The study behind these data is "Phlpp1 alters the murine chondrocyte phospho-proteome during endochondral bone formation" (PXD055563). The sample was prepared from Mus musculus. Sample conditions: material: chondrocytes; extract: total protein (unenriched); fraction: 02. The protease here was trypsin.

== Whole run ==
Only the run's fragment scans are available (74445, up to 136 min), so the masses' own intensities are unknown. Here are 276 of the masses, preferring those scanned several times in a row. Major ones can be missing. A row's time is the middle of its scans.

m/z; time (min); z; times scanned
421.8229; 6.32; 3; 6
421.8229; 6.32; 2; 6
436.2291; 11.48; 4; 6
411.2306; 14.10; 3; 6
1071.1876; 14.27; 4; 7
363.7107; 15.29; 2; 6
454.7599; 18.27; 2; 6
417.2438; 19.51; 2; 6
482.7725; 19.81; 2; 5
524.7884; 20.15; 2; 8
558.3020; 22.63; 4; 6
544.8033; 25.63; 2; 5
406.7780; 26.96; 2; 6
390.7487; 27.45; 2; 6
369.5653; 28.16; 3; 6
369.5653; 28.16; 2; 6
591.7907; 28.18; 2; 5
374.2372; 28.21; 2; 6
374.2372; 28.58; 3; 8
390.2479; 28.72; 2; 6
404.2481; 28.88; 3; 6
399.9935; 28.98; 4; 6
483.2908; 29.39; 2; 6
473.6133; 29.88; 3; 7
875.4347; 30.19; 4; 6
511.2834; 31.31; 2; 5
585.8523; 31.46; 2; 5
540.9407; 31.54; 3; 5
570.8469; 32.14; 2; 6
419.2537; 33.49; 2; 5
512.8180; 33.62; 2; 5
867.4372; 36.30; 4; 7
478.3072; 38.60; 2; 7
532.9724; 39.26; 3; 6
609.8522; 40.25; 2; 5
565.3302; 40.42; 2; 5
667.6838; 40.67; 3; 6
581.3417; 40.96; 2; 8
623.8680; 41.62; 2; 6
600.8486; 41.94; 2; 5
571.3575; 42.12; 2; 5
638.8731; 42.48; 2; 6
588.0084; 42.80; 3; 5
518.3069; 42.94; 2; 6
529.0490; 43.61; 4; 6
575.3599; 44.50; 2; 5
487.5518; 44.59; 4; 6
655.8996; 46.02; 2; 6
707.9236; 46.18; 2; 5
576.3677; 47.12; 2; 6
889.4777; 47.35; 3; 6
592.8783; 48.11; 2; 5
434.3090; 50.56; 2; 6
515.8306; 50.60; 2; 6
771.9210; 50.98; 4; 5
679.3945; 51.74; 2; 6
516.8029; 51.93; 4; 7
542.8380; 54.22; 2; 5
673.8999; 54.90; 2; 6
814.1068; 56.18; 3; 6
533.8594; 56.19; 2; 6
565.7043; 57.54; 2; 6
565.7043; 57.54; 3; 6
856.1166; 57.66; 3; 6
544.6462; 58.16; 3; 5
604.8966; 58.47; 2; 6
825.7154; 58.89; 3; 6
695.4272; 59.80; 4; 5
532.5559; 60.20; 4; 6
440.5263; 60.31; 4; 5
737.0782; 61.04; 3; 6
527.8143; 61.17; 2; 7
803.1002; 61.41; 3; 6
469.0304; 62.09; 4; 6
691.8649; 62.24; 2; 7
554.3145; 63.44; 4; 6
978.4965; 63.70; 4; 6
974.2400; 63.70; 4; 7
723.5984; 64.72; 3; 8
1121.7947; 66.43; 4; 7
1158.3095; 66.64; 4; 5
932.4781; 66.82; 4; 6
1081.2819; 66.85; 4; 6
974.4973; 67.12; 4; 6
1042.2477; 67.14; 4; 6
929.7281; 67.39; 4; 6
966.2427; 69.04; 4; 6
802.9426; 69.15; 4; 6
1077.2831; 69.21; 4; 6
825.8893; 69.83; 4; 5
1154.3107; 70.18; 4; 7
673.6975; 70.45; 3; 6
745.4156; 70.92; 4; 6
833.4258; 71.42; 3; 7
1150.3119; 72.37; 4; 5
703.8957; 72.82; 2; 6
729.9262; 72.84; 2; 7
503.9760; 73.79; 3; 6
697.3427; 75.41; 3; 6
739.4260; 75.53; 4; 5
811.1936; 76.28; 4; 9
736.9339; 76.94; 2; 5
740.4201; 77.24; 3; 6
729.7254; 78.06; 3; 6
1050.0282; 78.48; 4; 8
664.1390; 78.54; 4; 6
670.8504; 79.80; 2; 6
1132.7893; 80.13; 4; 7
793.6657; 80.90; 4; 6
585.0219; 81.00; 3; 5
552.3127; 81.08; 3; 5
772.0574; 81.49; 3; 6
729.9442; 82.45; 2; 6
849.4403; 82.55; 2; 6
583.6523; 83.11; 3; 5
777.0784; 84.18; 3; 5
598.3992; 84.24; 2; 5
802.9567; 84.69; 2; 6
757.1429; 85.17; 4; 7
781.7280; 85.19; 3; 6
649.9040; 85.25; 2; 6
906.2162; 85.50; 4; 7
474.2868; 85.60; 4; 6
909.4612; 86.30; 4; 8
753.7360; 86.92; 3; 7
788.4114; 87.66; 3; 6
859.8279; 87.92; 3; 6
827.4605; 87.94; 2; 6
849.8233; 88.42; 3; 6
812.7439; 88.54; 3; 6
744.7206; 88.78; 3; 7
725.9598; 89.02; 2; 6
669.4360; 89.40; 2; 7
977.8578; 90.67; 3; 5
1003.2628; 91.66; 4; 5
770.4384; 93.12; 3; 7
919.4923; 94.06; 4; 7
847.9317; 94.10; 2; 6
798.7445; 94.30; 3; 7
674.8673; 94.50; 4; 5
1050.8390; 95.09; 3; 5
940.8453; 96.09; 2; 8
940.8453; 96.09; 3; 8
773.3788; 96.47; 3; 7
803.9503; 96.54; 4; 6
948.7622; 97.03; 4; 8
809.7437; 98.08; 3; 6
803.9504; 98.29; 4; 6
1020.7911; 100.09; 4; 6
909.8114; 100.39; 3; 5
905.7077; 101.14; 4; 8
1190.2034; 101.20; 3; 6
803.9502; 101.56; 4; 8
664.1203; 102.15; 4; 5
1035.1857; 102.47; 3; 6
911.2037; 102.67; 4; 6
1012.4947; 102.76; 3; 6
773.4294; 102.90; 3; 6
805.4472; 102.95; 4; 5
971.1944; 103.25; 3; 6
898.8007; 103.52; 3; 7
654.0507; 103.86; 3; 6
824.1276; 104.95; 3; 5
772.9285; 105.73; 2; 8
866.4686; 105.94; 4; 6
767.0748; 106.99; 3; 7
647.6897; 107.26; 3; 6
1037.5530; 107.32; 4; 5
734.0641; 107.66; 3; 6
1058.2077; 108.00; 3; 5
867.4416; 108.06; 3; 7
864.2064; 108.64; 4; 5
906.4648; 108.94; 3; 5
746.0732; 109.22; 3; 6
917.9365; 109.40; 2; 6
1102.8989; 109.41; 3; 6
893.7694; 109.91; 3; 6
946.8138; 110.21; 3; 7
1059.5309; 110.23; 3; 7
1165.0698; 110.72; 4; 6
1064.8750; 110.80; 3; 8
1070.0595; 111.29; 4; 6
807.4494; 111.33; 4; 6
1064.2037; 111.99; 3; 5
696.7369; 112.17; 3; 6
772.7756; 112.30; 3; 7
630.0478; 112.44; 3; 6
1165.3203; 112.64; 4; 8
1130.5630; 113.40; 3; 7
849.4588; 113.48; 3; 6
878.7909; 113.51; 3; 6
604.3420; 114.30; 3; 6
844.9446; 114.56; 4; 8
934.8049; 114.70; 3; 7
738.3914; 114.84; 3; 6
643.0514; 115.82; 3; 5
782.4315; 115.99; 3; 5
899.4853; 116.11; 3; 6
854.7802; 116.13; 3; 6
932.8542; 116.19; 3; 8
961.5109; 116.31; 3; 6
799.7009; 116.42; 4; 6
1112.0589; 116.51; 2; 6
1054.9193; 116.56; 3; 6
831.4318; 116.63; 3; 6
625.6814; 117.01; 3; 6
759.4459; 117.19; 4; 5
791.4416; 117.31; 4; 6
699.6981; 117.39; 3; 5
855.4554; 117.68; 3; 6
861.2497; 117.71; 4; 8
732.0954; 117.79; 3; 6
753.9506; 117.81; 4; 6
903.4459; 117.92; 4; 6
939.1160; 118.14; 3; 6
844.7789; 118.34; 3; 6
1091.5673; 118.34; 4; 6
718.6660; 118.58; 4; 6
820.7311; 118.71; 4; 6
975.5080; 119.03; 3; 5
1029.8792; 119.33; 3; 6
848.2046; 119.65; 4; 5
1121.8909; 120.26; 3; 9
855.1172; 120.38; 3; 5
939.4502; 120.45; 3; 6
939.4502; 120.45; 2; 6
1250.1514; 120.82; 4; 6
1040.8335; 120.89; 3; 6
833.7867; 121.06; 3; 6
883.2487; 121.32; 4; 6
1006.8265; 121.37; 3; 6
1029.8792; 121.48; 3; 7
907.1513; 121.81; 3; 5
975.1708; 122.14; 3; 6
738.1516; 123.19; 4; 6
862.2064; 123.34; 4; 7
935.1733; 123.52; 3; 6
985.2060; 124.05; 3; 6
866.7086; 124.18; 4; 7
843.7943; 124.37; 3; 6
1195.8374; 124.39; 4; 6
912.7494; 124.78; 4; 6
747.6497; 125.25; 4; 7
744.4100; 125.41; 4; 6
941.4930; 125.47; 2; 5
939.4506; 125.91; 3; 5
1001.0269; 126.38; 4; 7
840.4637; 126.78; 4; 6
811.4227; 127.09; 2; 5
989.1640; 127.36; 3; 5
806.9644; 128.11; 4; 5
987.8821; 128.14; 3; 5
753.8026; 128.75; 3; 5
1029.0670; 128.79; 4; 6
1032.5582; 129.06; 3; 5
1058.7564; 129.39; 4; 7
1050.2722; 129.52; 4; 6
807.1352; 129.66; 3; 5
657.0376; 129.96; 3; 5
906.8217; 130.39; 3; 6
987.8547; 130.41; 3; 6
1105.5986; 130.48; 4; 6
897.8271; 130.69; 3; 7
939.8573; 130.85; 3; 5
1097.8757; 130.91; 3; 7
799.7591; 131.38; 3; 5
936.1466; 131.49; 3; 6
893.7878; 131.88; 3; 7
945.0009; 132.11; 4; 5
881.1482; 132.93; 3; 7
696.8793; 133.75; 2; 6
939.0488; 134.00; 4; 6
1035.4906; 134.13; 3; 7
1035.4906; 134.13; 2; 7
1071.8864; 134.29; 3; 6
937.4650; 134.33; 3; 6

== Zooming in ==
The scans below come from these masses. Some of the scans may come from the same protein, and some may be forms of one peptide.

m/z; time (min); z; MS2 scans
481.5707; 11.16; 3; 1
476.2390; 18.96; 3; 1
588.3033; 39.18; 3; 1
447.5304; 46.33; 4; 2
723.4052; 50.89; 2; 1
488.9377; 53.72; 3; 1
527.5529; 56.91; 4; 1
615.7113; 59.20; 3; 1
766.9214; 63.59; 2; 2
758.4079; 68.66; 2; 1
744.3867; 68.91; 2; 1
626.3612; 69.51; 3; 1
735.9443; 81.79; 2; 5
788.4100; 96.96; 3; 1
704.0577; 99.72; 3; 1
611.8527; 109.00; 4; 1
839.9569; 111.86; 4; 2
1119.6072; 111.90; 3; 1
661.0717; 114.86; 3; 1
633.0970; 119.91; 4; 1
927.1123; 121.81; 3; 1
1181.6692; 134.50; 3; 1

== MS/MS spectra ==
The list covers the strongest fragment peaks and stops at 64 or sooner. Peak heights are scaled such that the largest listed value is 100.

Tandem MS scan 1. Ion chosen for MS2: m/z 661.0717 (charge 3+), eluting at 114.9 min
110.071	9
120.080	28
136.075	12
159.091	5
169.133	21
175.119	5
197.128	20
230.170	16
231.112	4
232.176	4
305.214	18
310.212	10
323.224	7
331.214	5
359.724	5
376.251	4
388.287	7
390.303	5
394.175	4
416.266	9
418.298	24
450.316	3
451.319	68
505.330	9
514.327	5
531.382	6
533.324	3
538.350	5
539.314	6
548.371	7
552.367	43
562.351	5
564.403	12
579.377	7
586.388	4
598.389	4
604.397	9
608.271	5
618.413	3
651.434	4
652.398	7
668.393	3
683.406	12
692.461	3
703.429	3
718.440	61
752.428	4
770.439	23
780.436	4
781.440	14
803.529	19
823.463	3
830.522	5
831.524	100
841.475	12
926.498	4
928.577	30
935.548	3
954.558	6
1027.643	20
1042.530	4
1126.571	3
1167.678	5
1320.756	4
Marked peaks: y1 +K(+304.21) (451.319) | y2 +T (552.367) | y3 +M (683.406) | y4 +S (770.439) | y5 +A (841.475) | y6 +L (954.558) | b1 +(+304.21)-I (418.298) | b2 +S (505.330) | b3 +V (604.397) | b5 +GG (718.440) | b6 +L (831.524) | b7 +P (928.577) | b8 +V (1027.643) | y4-H2O (752.428) | y5-H2O (823.463) | b3-H2O (586.388) | a1 (390.303) | a6 (803.529) | internal PV-CO (169.133) | internal PV (197.128) | internal LPV (310.212) | cleaved tag (305.214)
Candidates, best first: {"(+304.21)-ISVGGLPVLASMTK(+304.21)": "almost certain, 99%"}
Protein: Soluble calcium-activated nucleotidase 1 (Cant1, Q8VCF1)

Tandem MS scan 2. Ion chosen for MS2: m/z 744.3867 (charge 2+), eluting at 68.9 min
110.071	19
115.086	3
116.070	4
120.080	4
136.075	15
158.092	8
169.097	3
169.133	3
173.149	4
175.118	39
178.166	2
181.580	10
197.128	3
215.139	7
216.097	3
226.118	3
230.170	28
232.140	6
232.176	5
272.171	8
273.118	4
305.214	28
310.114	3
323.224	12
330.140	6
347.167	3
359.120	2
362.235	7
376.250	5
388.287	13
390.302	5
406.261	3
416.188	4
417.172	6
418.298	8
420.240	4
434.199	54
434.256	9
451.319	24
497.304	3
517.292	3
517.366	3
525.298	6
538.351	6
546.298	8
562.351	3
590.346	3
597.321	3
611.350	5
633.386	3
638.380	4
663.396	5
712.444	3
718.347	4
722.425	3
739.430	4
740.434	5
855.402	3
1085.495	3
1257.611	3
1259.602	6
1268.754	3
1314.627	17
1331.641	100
Marked peaks: y1 +R (175.118) | y3 +GD (347.167) | y4 +S (434.199) | b1 +(+304.21)-G (362.235) | b2 +Y (525.298) | b3 +L (638.380) | b4 +T (739.430) | y1-NH3 (158.092) | y2-NH3 (273.118) | y3-NH3 (330.140) | y4-H2O (416.188) | y4-NH3 (417.172) | a2 (497.304) | Y immonium (136.075) | cleaved tag (305.214)
Candidates, best first: {"(+304.21)-GYLTLSDSGDR": "almost certain, 99%"}
Protein: Soluble calcium-activated nucleotidase 1 (Cant1, Q8VCF1)

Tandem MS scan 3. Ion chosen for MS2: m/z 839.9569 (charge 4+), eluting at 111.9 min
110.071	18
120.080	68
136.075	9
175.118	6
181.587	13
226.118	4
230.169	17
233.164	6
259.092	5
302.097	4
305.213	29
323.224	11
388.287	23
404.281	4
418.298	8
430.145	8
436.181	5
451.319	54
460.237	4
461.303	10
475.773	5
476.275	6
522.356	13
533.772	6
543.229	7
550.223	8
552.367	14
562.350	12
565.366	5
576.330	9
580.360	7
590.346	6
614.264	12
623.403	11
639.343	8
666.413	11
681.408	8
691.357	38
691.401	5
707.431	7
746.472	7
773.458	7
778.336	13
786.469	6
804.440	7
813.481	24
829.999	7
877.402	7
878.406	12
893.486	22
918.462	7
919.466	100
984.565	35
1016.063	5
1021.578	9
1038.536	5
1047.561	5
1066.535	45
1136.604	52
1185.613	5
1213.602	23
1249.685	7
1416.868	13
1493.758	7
Marked peaks: y1 +K(+304.21) (451.319) | y2 +T (552.367) | y3 +A (623.403) | y4 +Y (786.469) | y6 +PT (984.565) | y7 +K(+304.21) (1416.868) | y8 2+ +E (773.458) | y9 2+ +I (829.999) | y13 2+ (1016.063) | b2 +(+304.21)-GV (461.303) | b3 +D (576.330) | b4 +D (691.357) | b5 +L (804.440) | b6 +D (919.466) | b7 +F (1066.535) | b8 +F (1213.602) | a7 (1038.536) | a8 (1185.613) | internal GDE (302.097) | internal EK(+304.21) (562.350) | internal AIEK(+304.21) (746.472) | F immonium (120.080) | Y immonium (136.075) | cleaved tag (305.213)
Candidates, best first: {"(+304.21)-GVDDLDFFIGDEAIEK(+304.21)PTYATK(+304.21)": "almost certain, 99%"}
Protein: Actin-related protein 3 (Actr3, Q99JY9)

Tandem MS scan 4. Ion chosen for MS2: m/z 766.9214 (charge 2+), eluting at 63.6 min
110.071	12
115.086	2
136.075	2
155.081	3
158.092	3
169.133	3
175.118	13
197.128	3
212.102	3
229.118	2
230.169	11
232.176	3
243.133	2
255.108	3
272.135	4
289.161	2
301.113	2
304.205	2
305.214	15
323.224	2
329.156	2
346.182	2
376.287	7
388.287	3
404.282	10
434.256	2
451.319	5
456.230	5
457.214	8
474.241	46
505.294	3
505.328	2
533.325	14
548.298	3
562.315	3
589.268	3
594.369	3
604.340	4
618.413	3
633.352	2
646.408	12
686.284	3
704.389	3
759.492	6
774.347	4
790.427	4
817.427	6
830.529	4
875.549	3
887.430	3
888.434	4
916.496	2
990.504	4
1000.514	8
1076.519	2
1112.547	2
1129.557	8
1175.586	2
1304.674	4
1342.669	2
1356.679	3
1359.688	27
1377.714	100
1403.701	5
Marked peaks: y1 +R (175.118) | y2 +N (289.161) | y3 +G (346.182) | y4 +Q (474.241) | y5 +D (589.268) | y7 +AN (774.347) | y8 +I (887.430) | y9 +I (1000.514) | y10 +E (1129.557) | b1 +(+304.21)-V (404.282) | b2 +E (533.325) | b3 +I (646.408) | b4 +I (759.492) | b5 +A (830.529) | y1-NH3 (158.092) | y2-NH3 (272.135) | y3-NH3 (329.156) | y4-H2O (456.230) | y4-NH3 (457.214) | y6-NH3 (686.284) | a1 (376.287) | a2 (505.328) | a3 (618.413) | internal AND (301.113) | cleaved tag (305.214)
Candidates, best first: {"(+304.21)-VEIIANDQGNR": "almost certain, 99%"}
Protein: Heat shock cognate 71 kDa protein (Hspa8, P63017) (or a close relative)

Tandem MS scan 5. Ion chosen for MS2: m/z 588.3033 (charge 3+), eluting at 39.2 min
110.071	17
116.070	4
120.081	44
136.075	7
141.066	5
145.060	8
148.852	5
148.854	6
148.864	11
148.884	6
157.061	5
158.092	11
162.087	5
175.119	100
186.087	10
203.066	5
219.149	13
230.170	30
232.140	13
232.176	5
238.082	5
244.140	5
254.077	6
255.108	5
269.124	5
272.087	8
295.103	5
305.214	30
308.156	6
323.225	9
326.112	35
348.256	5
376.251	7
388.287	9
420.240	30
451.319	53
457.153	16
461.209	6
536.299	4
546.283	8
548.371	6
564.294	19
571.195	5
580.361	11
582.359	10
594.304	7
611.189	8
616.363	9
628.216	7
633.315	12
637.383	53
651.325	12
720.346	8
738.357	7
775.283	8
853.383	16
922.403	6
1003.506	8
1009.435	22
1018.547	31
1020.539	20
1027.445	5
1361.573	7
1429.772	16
Marked peaks: y1 +K(+304.21) (451.319) | y2 +E (580.361) | y3 +G (637.383) | b1 +(+304.21)-N(+0.98) (420.240) | b3 +GS (564.294) | b4 +S (651.325) | b5 +S (738.357) | b6 +D (853.383) | b8 +SS (1027.445) | b3-H2O (546.283) | b4-H2O (633.315) | b5-H2O (720.346) | b7-H2O (922.403) | b8-H2O (1009.435) | a3 (536.299) | cleaved tag (305.214)
Candidates, best first: {"(+304.21)-N(+0.98)GSSSDSSVGEK(+304.21)": "almost certain, 99%"}
Protein: Serine/threonine-protein kinase WNK1 (Wnk1, P83741)

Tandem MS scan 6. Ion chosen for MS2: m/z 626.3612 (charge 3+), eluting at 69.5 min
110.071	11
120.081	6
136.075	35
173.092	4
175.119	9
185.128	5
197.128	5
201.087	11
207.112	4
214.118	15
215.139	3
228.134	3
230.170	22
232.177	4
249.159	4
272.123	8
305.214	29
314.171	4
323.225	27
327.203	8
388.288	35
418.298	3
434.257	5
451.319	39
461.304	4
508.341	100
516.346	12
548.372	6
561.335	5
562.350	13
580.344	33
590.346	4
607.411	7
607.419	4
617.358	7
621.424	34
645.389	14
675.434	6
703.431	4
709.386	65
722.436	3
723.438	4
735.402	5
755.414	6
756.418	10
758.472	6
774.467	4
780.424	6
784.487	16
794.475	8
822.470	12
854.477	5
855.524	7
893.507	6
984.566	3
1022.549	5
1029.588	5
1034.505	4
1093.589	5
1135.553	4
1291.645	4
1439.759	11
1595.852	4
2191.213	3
Marked peaks: y1 +K(+304.21) (451.319) | y2 +G (508.341) | y3 +L (621.424) | y4 +Y (784.487) | y5 +A (855.524) | y6 +E (984.566) | b2 +M(+15.99)K(+304.21) (580.344) | b3 +E (709.386) | b4 +I (822.470) | b5 +A (893.507) | b6 +E (1022.549) | b7 +A (1093.589) | b2-CH4SO (516.346) | b3-CH4SO (645.389) | b4-CH4SO (758.472) | b7-CH4SO (1029.588) | a4 (794.475) | internal AE-CO (173.092) | internal IA (185.128) | internal AE (201.087) | internal AEA (272.123) | internal EIA (314.171) | internal K(+304.21)E (562.350) | internal K(+304.21)EI (675.434) | Y immonium (136.075) | cleaved tag (305.214)
Candidates, best first: {"M(+15.99)K(+304.21)EIAEAYLGK(+304.21)": "almost certain, 99%"}
Protein: Heat shock cognate 71 kDa protein (Hspa8, P63017)

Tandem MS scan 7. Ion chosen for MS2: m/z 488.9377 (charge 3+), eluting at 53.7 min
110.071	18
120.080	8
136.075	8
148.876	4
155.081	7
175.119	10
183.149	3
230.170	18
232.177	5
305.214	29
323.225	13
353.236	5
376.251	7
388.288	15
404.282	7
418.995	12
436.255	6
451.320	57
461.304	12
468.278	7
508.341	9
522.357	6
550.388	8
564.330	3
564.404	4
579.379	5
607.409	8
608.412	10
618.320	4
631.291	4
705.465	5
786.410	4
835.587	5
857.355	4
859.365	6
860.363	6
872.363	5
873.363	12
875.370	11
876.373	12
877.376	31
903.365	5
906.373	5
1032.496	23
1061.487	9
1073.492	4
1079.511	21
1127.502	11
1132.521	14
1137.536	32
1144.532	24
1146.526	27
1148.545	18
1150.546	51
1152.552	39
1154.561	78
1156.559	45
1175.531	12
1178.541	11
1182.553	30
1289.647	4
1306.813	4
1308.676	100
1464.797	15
Marked peaks: no ion series assigned
Candidates, best first: unassigned

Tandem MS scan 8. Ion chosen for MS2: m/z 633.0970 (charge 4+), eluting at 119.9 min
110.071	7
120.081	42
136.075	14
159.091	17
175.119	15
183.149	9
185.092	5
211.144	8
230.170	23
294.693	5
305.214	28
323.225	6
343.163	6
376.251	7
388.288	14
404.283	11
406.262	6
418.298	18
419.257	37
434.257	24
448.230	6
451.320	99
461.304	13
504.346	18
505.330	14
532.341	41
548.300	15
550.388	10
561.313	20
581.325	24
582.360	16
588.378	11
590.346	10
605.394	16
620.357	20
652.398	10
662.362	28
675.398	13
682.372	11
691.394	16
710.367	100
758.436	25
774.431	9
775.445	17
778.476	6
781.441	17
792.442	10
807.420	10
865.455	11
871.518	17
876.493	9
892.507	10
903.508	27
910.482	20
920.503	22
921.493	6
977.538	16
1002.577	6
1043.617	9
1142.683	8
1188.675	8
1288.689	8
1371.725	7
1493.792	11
Marked peaks: y1 +K(+304.21) (451.320) | y2 +H (588.378) | y2 2+ (294.693) | y7 (1043.617) | y8 +V (1142.683) | b1 +(+304.21)-I (418.298) | b2 +S (505.330) | b3 +F (652.398) | b4 +E (781.441) | b5 +E (910.482) | internal GGLD (343.163) | H immonium (110.071) | F immonium (120.081) | cleaved tag (305.214)
Candidates, best first: {"(+304.21)-ISFEEFC(+57.02)AVVGGLDIHK(+304.21)": "almost certain, 99%"}
Protein: Calcineurin subunit B type 1 (Ppp3r1, Q63810)

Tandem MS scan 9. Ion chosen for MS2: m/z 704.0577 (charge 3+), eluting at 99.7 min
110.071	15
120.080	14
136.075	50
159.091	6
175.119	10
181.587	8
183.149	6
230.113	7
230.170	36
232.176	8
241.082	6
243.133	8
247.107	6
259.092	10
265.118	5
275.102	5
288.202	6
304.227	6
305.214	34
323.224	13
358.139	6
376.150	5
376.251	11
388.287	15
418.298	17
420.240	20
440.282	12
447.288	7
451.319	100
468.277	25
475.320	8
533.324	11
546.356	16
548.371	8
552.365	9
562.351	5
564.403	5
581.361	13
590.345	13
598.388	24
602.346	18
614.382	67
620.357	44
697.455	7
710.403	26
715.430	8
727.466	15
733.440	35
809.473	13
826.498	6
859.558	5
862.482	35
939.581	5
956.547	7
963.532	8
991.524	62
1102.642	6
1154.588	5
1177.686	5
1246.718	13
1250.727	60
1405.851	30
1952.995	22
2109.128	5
Marked peaks: y1 +K(+304.21) (451.319) | y2 +Y (614.382) | y3 +I (727.466) | b1 +(+304.21)-D (420.240) | b2 +L (533.324) | b3 +S (620.357) | b4 +I (733.440) | b5 +E (862.482) | b6 +E (991.524) | b7 +Y (1154.588) | b3-H2O (602.346) | b4-H2O (715.430) | a6 (963.532) | internal TQ (230.113) | internal EE-H2O (241.082) | internal IE (243.133) | internal YT-H2O (247.107) | internal EE (259.092) | internal YT (265.118) | Y immonium (136.075) | cleaved tag (305.214)
Candidates, best first: {"(+304.21)-DLSIEEYTQIYK(+304.21)": "almost certain, 99%"}
Protein: Probable arginine--tRNA ligase, mitochondrial (Rars2, Q3U186)

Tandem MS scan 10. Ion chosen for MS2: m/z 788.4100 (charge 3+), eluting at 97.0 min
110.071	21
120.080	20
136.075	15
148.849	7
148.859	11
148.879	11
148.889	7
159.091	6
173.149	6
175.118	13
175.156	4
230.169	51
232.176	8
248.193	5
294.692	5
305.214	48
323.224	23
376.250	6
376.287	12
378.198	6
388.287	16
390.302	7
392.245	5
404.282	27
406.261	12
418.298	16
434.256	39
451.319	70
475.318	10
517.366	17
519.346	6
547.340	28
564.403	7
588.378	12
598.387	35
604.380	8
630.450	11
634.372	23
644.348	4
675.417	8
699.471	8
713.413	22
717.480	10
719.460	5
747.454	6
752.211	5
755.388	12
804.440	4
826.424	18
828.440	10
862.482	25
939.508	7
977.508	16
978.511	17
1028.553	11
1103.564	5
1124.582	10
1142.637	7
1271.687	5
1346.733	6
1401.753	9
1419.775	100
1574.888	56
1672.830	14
Marked peaks: y1 +K(+304.21) (451.319) | y2 +H (588.378) | y2 2+ (294.692) | b1 +(+304.21)-S (392.245) | b4 +AYE (755.388) | b5 +A (826.424) | b6 +L (939.508) | b8 +GQ (1124.582) | b7-H2O (978.511) | H immonium (110.071) | F immonium (120.080) | Y immonium (136.075) | cleaved tag (305.214)
Candidates, best first: {"(+304.21)-SAYEALGQFC(+57.02)C(+57.02)ALHK(+304.21)": "almost certain, 99%"}
Protein: Importin-4 (Ipo4, Q8VI75)
Likely interfering peptide: (+304.21)-ELSLDDFK(+304.21) (2+, m/z 787.95): b2 (547.340) | y2 (598.387) | b3 (634.372) | y3 (713.413) | b4 (747.454) | y4 (828.440) | b5 (862.482) | b6 (977.508) | y6 (1028.553)

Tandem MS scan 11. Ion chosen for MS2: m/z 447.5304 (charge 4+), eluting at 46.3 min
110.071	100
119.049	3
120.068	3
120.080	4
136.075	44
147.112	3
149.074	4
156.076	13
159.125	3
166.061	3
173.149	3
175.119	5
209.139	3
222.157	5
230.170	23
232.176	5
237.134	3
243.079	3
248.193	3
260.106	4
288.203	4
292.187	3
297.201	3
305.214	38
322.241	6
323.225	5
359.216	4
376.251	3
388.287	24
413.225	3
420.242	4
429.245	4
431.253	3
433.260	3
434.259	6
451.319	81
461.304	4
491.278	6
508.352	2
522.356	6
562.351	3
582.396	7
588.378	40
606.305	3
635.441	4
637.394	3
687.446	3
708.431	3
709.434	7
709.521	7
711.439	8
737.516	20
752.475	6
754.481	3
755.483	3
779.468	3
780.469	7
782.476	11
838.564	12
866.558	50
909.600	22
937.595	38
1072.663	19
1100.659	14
Marked peaks: y1 +K(+304.21) (451.319) | y2 +H (588.378) | y3 +V (687.446) | b1 +(+304.21)-K(+304.21) (737.516) | b2 +E (866.558) | b3 +A (937.595) | b4 +Y (1100.659) | a1 (709.521) | a2 (838.564) | a3 (909.600) | a4 (1072.663) | internal VH-CO (209.139) | internal VH (237.134) | H immonium (110.071) | Y immonium (136.075) | cleaved tag (305.214)
Candidates, best first: {"(+304.21)-K(+304.21)EAYVHK(+304.21)": "almost certain, 99%"}
Protein: Protein mago nashi homolog 2 (Magohb, Q9CQL1) (or a close relative)

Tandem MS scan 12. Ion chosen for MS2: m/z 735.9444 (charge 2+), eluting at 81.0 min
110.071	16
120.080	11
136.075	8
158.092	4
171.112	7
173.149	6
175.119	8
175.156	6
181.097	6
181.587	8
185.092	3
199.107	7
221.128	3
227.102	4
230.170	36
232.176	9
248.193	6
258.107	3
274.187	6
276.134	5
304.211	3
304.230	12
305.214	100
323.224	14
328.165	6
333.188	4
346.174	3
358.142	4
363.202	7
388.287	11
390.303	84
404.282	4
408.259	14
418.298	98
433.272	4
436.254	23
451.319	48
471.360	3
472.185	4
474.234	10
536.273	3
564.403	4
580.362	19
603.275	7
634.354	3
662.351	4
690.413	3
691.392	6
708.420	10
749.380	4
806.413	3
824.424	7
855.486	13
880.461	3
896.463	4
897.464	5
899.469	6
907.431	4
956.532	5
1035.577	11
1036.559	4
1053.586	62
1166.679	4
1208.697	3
Marked peaks: y1 +K(+304.21) (451.319) | y2 +E (580.362) | y3 +Q (708.420) | y4 +F (855.486) | y5 +T (956.532) | y6 +P (1053.586) | b1 +(+304.21)-I (418.298) | y3-H2O (690.413) | y3-NH3 (691.392) | y6-H2O (1035.577) | y6-NH3 (1036.559) | a1 (390.303) | internal PT-CO (171.112) | internal PT-H2O (181.097) | internal PT (199.107) | internal QE (258.107) | internal FQ (276.134) | internal PTF-H2O (328.165) | internal PTF (346.174) | internal PTFQ (474.234) | internal PTFQE (603.275) | F immonium (120.080) | cleaved tag (305.214)
Candidates, best first: {"(+304.21)-IPTFQEK(+304.21)": "almost certain, 99%"}
Protein: DBH-like monooxygenase protein 1 (Moxd1, Q9CXI3)

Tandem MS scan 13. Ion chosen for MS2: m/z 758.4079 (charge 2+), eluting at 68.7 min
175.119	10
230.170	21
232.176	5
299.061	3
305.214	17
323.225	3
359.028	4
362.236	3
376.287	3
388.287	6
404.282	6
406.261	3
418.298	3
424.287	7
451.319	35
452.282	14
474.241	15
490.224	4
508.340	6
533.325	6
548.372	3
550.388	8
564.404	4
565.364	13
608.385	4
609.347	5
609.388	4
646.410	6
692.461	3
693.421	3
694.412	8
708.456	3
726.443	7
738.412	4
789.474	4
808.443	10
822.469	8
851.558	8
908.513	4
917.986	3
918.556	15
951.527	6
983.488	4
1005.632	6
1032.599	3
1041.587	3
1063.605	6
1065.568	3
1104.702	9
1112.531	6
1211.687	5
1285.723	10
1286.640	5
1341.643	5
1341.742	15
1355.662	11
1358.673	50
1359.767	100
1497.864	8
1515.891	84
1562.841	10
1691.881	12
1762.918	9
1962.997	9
Marked peaks: y1 +R (175.119) | y4 +QGN (474.241) | y9 (983.488) | y10 +E (1112.531) | b1 +(+304.21)-V (404.282) | b2 +E (533.325) | b3 +I (646.410) | a1 (376.287) | cleaved tag (305.214)
Candidates, best first: {"(+304.21)-VEIIAN(-17.03)DQGNR": "less likely, 35%"}
Protein: Heat shock cognate 71 kDa protein (Hspa8, P63017) (or a close relative), if the peptide is right

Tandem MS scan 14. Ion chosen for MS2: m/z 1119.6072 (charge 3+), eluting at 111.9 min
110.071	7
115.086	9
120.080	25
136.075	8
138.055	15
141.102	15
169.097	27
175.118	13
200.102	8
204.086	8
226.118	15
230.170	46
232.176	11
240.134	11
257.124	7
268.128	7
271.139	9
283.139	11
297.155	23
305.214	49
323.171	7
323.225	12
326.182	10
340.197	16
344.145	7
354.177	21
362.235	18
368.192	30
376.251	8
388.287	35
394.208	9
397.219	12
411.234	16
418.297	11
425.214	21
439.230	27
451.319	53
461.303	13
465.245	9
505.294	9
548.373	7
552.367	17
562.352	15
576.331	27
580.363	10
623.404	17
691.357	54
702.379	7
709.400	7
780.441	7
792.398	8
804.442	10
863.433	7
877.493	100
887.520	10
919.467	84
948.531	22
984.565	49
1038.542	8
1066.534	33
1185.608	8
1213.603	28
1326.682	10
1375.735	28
Same neutral mass as scan 3, at another charge and at about the same time. The peaks in common include that scan's b5, b6, b7, b8, y1, y2, y3 and y6.
Marked peaks: y1 +K(+304.21) (451.319) | y2 +T (552.367) | y3 +A (623.404) | y5 +TY (887.520) | y6 +P (984.565) | b1 +(+304.21)-G (362.235) | b2 +V (461.303) | b3 +D (576.331) | b4 +D (691.357) | b5 +L (804.442) | b6 +D (919.467) | b7 +F (1066.534) | b8 +F (1213.603) | b9 +I (1326.682) | a7 (1038.542) | a8 (1185.608) | internal DDL (344.145) | internal FFIG (465.245) | F immonium (120.080) | Y immonium (136.075) | cleaved tag (305.214)
Candidates, best first: {"(+304.21)-GVDDLDFFIGDEAIEK(+304.21)PTYATK(+304.21)": "almost certain, 99%"}
Protein: Actin-related protein 3 (Actr3, Q99JY9)

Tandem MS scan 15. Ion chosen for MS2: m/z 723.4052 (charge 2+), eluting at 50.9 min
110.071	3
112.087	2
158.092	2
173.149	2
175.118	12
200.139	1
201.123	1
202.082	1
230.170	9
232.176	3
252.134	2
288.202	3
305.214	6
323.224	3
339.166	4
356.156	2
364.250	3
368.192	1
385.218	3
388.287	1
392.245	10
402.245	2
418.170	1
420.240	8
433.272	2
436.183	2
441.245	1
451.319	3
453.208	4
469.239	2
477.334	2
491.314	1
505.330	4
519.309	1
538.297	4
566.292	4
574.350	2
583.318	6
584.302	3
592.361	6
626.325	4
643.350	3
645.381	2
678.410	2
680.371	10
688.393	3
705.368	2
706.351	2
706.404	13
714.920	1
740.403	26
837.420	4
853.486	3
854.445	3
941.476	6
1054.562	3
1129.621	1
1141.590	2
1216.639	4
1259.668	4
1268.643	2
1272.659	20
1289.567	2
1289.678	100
Marked peaks: y1 +R (175.118) | y2 +L (288.202) | y3 +N (402.245) | y6 +PGS (643.350) | y7 +P (740.403) | y8 +N (854.445) | y9 +S (941.476) | y10 +I (1054.562) | b1 +(+304.21)-S (392.245) | b2 +I (505.330) | b3 +S (592.361) | b4 +N (706.404) | y1-NH3 (158.092) | y3-NH3 (385.218) | y6-NH3 (626.325) | y8-NH3 (837.420) | b3-H2O (574.350) | b4-H2O (688.393) | a1 (364.250) | a2 (477.334) | a4 (678.410) | internal PPG (252.134) | internal PPGS (339.166) | internal PGSN (356.156) | internal PPGSN (453.208) | internal PGSNL (469.239) | internal PPGSNL (566.292) | R-NH3 immonium (112.087) | cleaved tag (305.214)
Candidates, best first: {"(+304.21)-SISNPPGSNLR": "almost certain, 99%"}
Protein: Serine/threonine-protein kinase WNK1 (Wnk1, P83741)

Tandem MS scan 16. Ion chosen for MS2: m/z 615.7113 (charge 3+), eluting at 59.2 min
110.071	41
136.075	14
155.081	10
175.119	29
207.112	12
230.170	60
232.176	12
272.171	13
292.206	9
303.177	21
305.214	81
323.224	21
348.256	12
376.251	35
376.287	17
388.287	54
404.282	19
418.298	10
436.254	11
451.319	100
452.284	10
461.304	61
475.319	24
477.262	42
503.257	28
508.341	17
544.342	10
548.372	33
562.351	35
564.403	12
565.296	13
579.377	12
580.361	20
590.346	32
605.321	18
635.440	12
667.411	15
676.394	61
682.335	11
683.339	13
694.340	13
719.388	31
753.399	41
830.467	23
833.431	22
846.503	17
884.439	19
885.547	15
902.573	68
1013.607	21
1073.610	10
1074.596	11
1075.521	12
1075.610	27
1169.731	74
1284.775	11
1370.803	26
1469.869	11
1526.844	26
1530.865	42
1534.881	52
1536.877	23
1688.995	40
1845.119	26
Marked peaks: y1 +R (175.119) | y2 +P (272.171) | y5 +PTK(+304.21) (902.573) | y8 +PGL (1169.731) | y10 +SN (1370.803) | y11 +V (1469.869) | b1 +(+304.21)-A (376.251) | b2 +V (475.319) | b3 +S (562.351) | b4 +N (676.394) | b6 +PG (830.467) | y5-NH3 (885.547) | b3-H2O (544.342) | a1 (348.256) | precursor (1845.119) | cleaved tag (305.214)
Candidates, best first: {"(+304.21)-AVSNPGLPTK(+304.21)PR": "almost certain, 99%"}
Protein: Protein SPT2 homolog (Spty2d1, Q68FG3)

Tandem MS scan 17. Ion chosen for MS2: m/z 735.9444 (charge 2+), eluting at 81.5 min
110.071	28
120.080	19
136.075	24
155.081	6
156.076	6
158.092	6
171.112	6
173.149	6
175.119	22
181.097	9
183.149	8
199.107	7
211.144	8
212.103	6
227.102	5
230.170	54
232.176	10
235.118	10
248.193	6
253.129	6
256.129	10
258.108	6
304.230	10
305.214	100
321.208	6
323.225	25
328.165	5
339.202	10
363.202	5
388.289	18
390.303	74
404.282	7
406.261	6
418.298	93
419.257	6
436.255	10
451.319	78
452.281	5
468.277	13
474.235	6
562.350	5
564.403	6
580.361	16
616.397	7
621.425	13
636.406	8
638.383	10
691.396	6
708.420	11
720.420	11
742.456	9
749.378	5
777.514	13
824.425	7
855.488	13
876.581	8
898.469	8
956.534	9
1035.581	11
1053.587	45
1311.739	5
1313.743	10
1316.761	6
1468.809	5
Same precursor as scan 12. Recurring here: that scan's b1, y1, y2, y3, y4, y5 and y6.
Marked peaks: y1 +K(+304.21) (451.319) | y2 +E (580.361) | y3 +Q (708.420) | y4 +F (855.488) | y5 +T (956.534) | y6 +P (1053.587) | b1 +(+304.21)-I (418.298) | b3 +PT (616.397) | y2-H2O (562.350) | y3-NH3 (691.396) | y6-H2O (1035.581) | a1 (390.303) | internal PTFQ (474.235) | F immonium (120.080) | cleaved tag (305.214)
Candidates, best first: {"(+304.21)-IPTFQEK(+304.21)": "almost certain, 99%"}
Protein: DBH-like monooxygenase protein 1 (Moxd1, Q9CXI3)

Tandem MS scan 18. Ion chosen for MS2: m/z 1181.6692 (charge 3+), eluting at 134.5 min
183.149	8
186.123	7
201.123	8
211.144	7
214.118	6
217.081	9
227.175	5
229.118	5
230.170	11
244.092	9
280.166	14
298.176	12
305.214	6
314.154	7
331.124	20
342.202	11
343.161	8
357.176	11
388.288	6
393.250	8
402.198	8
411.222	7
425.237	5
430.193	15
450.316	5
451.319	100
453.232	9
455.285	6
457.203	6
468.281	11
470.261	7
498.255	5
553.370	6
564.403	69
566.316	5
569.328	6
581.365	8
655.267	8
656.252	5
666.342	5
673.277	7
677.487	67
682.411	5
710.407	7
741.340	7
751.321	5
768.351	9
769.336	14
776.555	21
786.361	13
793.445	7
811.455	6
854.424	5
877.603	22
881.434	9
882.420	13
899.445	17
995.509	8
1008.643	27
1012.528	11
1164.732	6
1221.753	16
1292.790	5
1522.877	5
Marked peaks: y1 +K(+304.21) (451.319) | y2 +I (564.403) | y3 +L (677.487) | y4 +V (776.555) | y5 +T (877.603) | y6 +M (1008.643) | y8 +GV (1164.732) | y9 +G (1221.753) | y10 +A (1292.790) | y12 +ET (1522.877) | b2 +SE (217.081) | b3 +N (331.124) | b4 +V (430.193) | b6 +QD (673.277) | b7 +L (786.361) | b8 +L (899.445) | b9 +L (1012.528) | b6-H2O (655.267) | b6-NH3 (656.252) | b7-H2O (768.351) | b7-NH3 (769.336) | b8-H2O (881.434) | b8-NH3 (882.420) | b9-NH3 (995.509) | a4 (402.198) | internal PL-CO (183.149) | internal NV-CO (186.123) | internal VT (201.123) | internal PL (211.144) | internal NV (214.118) | internal LL (227.175) | internal DL (229.118) | internal EN (244.092) | internal VTP-H2O (280.166) | internal VTP (298.176) | internal DLL (342.202) | internal ENV (343.161) | internal QDL (357.176) | internal DLLL (455.285) | internal NVQD (457.203) | internal PLSLG (468.281) | internal QDLL (470.261) | internal PLSLGI (581.365) | cleaved tag (305.214)
Candidates, best first: {"SENVQDLLLLDVTPLSLGIETAGGVMTVLIK(+304.21)": "almost certain, 99%"}
Protein: Heat shock cognate 71 kDa protein (Hspa8, P63017)

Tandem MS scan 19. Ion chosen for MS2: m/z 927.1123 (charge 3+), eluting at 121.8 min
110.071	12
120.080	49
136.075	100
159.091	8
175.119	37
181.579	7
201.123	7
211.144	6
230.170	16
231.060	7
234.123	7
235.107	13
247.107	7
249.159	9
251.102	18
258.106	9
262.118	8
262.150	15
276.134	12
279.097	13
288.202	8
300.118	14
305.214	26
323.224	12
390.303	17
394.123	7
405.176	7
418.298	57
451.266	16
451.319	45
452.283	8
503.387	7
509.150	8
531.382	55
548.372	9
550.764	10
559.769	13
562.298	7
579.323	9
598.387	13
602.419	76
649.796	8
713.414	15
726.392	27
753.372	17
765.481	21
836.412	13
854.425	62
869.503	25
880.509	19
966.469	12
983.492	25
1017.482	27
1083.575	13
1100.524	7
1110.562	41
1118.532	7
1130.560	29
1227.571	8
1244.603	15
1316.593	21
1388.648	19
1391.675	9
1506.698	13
Marked peaks: y1 +R (175.119) | y2 +L (288.202) | y3 +Y (451.266) | y4 +Q (579.323) | y5 +F (726.392) | y7 +QE (983.492) | y8 +F (1130.560) | y9 +N (1244.603) | y10 +F (1391.675) | y11 +D (1506.698) | b1 +(+304.21)-L (418.298) | b2 +L (531.382) | b3 +A (602.419) | b4 +Y (765.481) | b5 +D (880.509) | b7 +DD (1110.562) | b9 +YD (1388.648) | y4-NH3 (562.298) | y7-NH3 (966.469) | y9-NH3 (1227.571) | a1 (390.303) | a2 (503.387) | internal DD (231.060) | internal FN-CO (234.123) | internal AY (235.107) | internal YD-CO (251.102) | internal QE (258.106) | internal FN (262.118) | internal FQ (276.134) | internal YD (279.097) | internal YDD (394.123) | internal FQE (405.176) | internal YDDD (509.150) | F immonium (120.080) | Y immonium (136.075) | cleaved tag (305.214)
Candidates, best first: {"(+304.21)-LLAYDDDYDFNFQEFQYLR": "almost certain, 99%"}
Protein: DBH-like monooxygenase protein 1 (Moxd1, Q9CXI3)

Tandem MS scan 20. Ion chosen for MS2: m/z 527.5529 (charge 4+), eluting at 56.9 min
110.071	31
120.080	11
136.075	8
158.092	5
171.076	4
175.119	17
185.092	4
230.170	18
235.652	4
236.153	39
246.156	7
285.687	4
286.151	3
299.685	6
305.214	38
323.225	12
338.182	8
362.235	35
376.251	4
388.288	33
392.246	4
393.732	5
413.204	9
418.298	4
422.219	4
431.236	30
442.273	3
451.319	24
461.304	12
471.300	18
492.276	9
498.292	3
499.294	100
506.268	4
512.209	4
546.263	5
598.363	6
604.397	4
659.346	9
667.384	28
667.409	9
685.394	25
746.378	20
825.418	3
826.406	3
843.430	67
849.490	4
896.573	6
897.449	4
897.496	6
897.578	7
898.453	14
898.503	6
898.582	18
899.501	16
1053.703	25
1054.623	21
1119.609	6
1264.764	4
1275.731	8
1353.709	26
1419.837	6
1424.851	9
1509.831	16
Marked peaks: y1 +R (175.119) | y3 +QQ (431.236) | y4 +D (546.263) | y5 +L (659.346) | y6 +S (746.378) | y7 +P (843.430) | y7 2+ (422.219) | y8 +K(+304.21) (1275.731) | y10 +SF (1509.831) | b1 +(+304.21)-G (362.235) | b2 +H (499.294) | b3 +V (598.363) | b3 2+ (299.685) | b4 +S (685.394) | b6 +FK(+304.21) (1264.764) | y1-NH3 (158.092) | y2-NH3 (286.151) | y7-H2O (825.418) | y7-NH3 (826.406) | b4-H2O (667.384) | a2 (471.300) | internal PS (185.092) | internal PSLD (413.204) | internal SFK(+304.21) (667.409) | H immonium (110.071) | F immonium (120.080) | cleaved tag (305.214)
Candidates, best first: {"(+304.21)-GHVSFK(+304.21)PSLDQQR": "almost certain, 99%"}
Protein: Inter-alpha-trypsin inhibitor heavy chain H3 (Itih3, Q61704)

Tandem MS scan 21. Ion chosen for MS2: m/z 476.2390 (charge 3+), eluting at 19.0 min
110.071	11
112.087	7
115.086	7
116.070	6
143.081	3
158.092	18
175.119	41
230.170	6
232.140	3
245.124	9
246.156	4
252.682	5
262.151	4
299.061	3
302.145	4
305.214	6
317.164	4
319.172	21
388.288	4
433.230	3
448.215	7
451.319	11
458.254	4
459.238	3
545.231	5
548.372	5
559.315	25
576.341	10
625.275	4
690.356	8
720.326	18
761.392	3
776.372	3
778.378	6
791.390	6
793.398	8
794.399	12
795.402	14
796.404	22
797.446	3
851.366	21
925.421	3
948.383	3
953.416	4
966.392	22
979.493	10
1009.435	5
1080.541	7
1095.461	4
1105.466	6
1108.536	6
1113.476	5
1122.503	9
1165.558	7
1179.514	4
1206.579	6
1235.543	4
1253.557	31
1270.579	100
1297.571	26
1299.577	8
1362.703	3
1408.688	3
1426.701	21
Marked peaks: y1 +R (175.119) | y2 +S (262.151) | y3 +G (319.172) | y4 +E (448.215) | y7 +ASN (720.326) | y8 +M (851.366) | y9 +D (966.392) | b2 +(+304.21)-RD (576.341) | b5 2+ +MAS (433.230) | b6 +N (979.493) | b7 +E (1108.536) | b8 +G (1165.558) | y1-NH3 (158.092) | y2-NH3 (245.124) | y3-NH3 (302.145) | y5-NH3 (545.231) | y9-H2O (948.383) | b2-NH3 (559.315) | b3-NH3 (690.356) | b4-NH3 (761.392) | a7 (1080.541) | precursor (1426.701) | R-NH3 immonium (112.087) | cleaved tag (305.214)
Candidates, best first: {"(+304.21)-RDMASNEGSR": "almost certain, 99%"}
Protein: RNA-binding protein 10 (Rbm10, Q99KG3)

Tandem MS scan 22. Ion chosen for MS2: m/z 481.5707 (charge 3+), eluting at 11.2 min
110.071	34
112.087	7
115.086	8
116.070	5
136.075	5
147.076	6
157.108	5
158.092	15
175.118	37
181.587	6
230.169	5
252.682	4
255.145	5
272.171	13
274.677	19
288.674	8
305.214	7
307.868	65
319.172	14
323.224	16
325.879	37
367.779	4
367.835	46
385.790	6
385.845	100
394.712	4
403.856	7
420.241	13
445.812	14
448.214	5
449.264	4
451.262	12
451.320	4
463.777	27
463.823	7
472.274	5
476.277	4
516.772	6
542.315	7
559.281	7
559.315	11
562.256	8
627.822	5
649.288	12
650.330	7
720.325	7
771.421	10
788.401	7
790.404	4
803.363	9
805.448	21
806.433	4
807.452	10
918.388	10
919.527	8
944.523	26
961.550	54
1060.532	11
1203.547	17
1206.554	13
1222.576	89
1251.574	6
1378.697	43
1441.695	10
Relative to scan 21, the neutral mass is about 16.00 Da heavier. Recurring here: that scan's y1, y3, y4 and y7.
Marked peaks: y1 +R (175.118) | y3 +GS (319.172) | y4 +E (448.214) | y5 +N (562.256) | y6 +S (649.288) | y7 +A (720.325) | b2 2+ +(+304.21)-RD (288.674) | y1-H2O (157.108) | y1-NH3 (158.092) | y8-CH4SO (803.363) | y9-CH4SO (918.388) | b2-NH3 (559.315) | b7-CH4SO (1060.532) | R-NH3 immonium (112.087) | cleaved tag (305.214)
Candidates, best first: {"(+304.21)-RDM(+15.99)ASNEGSR": "highly likely, 90%"}
Protein: RNA-binding protein 10 (Rbm10, Q99KG3)

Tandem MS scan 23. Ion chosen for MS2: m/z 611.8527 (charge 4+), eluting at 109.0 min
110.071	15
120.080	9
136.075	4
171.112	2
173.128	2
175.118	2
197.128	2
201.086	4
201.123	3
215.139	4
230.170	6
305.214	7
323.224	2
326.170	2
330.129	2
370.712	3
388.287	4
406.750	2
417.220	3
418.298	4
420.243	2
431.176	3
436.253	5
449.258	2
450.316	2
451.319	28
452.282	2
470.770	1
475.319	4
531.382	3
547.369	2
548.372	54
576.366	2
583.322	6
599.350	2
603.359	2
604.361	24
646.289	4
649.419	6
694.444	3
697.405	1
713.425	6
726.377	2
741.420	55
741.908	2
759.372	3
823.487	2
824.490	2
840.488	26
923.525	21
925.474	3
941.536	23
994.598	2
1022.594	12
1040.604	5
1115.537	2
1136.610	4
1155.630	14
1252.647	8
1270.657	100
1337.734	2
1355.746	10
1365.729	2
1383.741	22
Marked peaks: y1 +K(+304.21) (451.319) | y2 +P (548.372) | y3 +T (649.419) | b2 +(+304.21)-GL (475.319) | b3 +E (604.361) | b4 +H (741.420) | b5 +V (840.488) | b6 +T (941.536) | b7 +V (1040.604) | b8 +D (1155.630) | b9 +D (1270.657) | b10 +L (1383.741) | b11 2+ +V (741.908) | b6-H2O (923.525) | b7-H2O (1022.594) | b9-H2O (1252.647) | b10-H2O (1365.729) | a3 (576.366) | a4 (713.425) | a10 (1355.746) | internal VA (171.112) | internal VT-CO (173.128) | internal IT-H2O (197.128) | internal AE (201.086) | internal VT (201.123) | internal IT (215.139) | internal VDD (330.129) | internal TVDD (431.176) | H immonium (110.071) | cleaved tag (305.214)
Candidates, best first: {"(+304.21)-GLEHVTVDDLVAEITPK(+304.21)": "almost certain, 99%"}
Protein: Transcription and mRNA export factor ENY2 (Eny2, Q9JIX0)
Likely interfering peptide: (+304.21)-MFLNDFLNDQNR (3+, m/z 610.98): y1 (175.118) | y3 (417.220) | b2 (583.322) | y5 (646.289) | y6 (759.372) | b5 (925.474)

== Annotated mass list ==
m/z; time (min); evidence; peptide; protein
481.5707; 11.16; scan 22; (+304.21)-RDM(+15.99)ASNEGSR; Rbm10
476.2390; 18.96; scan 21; (+304.21)-RDMASNEGSR; Rbm10
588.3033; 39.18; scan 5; (+304.21)-N(+0.98)GSSSDSSVGEK(+304.21); Wnk1
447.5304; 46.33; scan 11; (+304.21)-K(+304.21)EAYVHK(+304.21); Magohb (or a close relative)
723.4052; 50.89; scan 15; (+304.21)-SISNPPGSNLR; Wnk1
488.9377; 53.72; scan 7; unassigned; -
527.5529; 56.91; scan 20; (+304.21)-GHVSFK(+304.21)PSLDQQR; Itih3
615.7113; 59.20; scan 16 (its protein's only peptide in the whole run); (+304.21)-AVSNPGLPTK(+304.21)PR; Spty2d1 (rests on one peptide)
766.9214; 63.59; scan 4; (+304.21)-VEIIANDQGNR; Hspa8 (or a close relative)
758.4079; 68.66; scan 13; (+304.21)-VEIIAN(-17.03)DQGNR (only a guess); Hspa8 (or a close relative), if the peptide is right
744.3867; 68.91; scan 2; (+304.21)-GYLTLSDSGDR; Cant1
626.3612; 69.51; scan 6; M(+15.99)K(+304.21)EIAEAYLGK(+304.21); Hspa8
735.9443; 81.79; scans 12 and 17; (+304.21)-IPTFQEK(+304.21); Moxd1
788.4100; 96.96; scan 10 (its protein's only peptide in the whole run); (+304.21)-SAYEALGQFC(+57.02)C(+57.02)ALHK(+304.21); Ipo4 (rests on one peptide)
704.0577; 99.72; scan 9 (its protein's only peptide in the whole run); (+304.21)-DLSIEEYTQIYK(+304.21); Rars2 (rests on one peptide)
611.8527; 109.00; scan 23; (+304.21)-GLEHVTVDDLVAEITPK(+304.21); Eny2
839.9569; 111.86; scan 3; (+304.21)-GVDDLDFFIGDEAIEK(+304.21)PTYATK(+304.21); Actr3
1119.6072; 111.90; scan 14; (+304.21)-GVDDLDFFIGDEAIEK(+304.21)PTYATK(+304.21); Actr3
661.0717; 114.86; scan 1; (+304.21)-ISVGGLPVLASMTK(+304.21); Cant1
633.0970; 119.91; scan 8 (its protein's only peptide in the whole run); (+304.21)-ISFEEFC(+57.02)AVVGGLDIHK(+304.21); Ppp3r1 (rests on one peptide)
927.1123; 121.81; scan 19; (+304.21)-LLAYDDDYDFNFQEFQYLR; Moxd1
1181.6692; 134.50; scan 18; SENVQDLLLLDVTPLSLGIETAGGVMTVLIK(+304.21); Hspa8

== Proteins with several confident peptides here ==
- Scans 1 and 2: 2 peptides of Soluble calcium-activated nucleotidase 1 (Cant1, Q8VCF1). These scans cover residues 20-33 and 134-144 of its 403 residues.
- Scans 4, 6 and 18: 3 peptides of Heat shock cognate 71 kDa protein (Hspa8, P63017). These scans cover residues 26-36, 127-137 and 385-415 of its 646 residues. 1 of the peptides could also come from a close relative. Scan 13 may belong here too.
- Scans 5 and 15: 2 peptides of Serine/threonine-protein kinase WNK1 (Wnk1, P83741). These scans cover residues 25-36 and 2365-2375 of its 2377 residues.
- Scans 12, 17 and 19: 2 peptides of DBH-like monooxygenase protein 1 (Moxd1, Q9CXI3). These scans cover residues 210-216 and 410-428 of its 613 residues.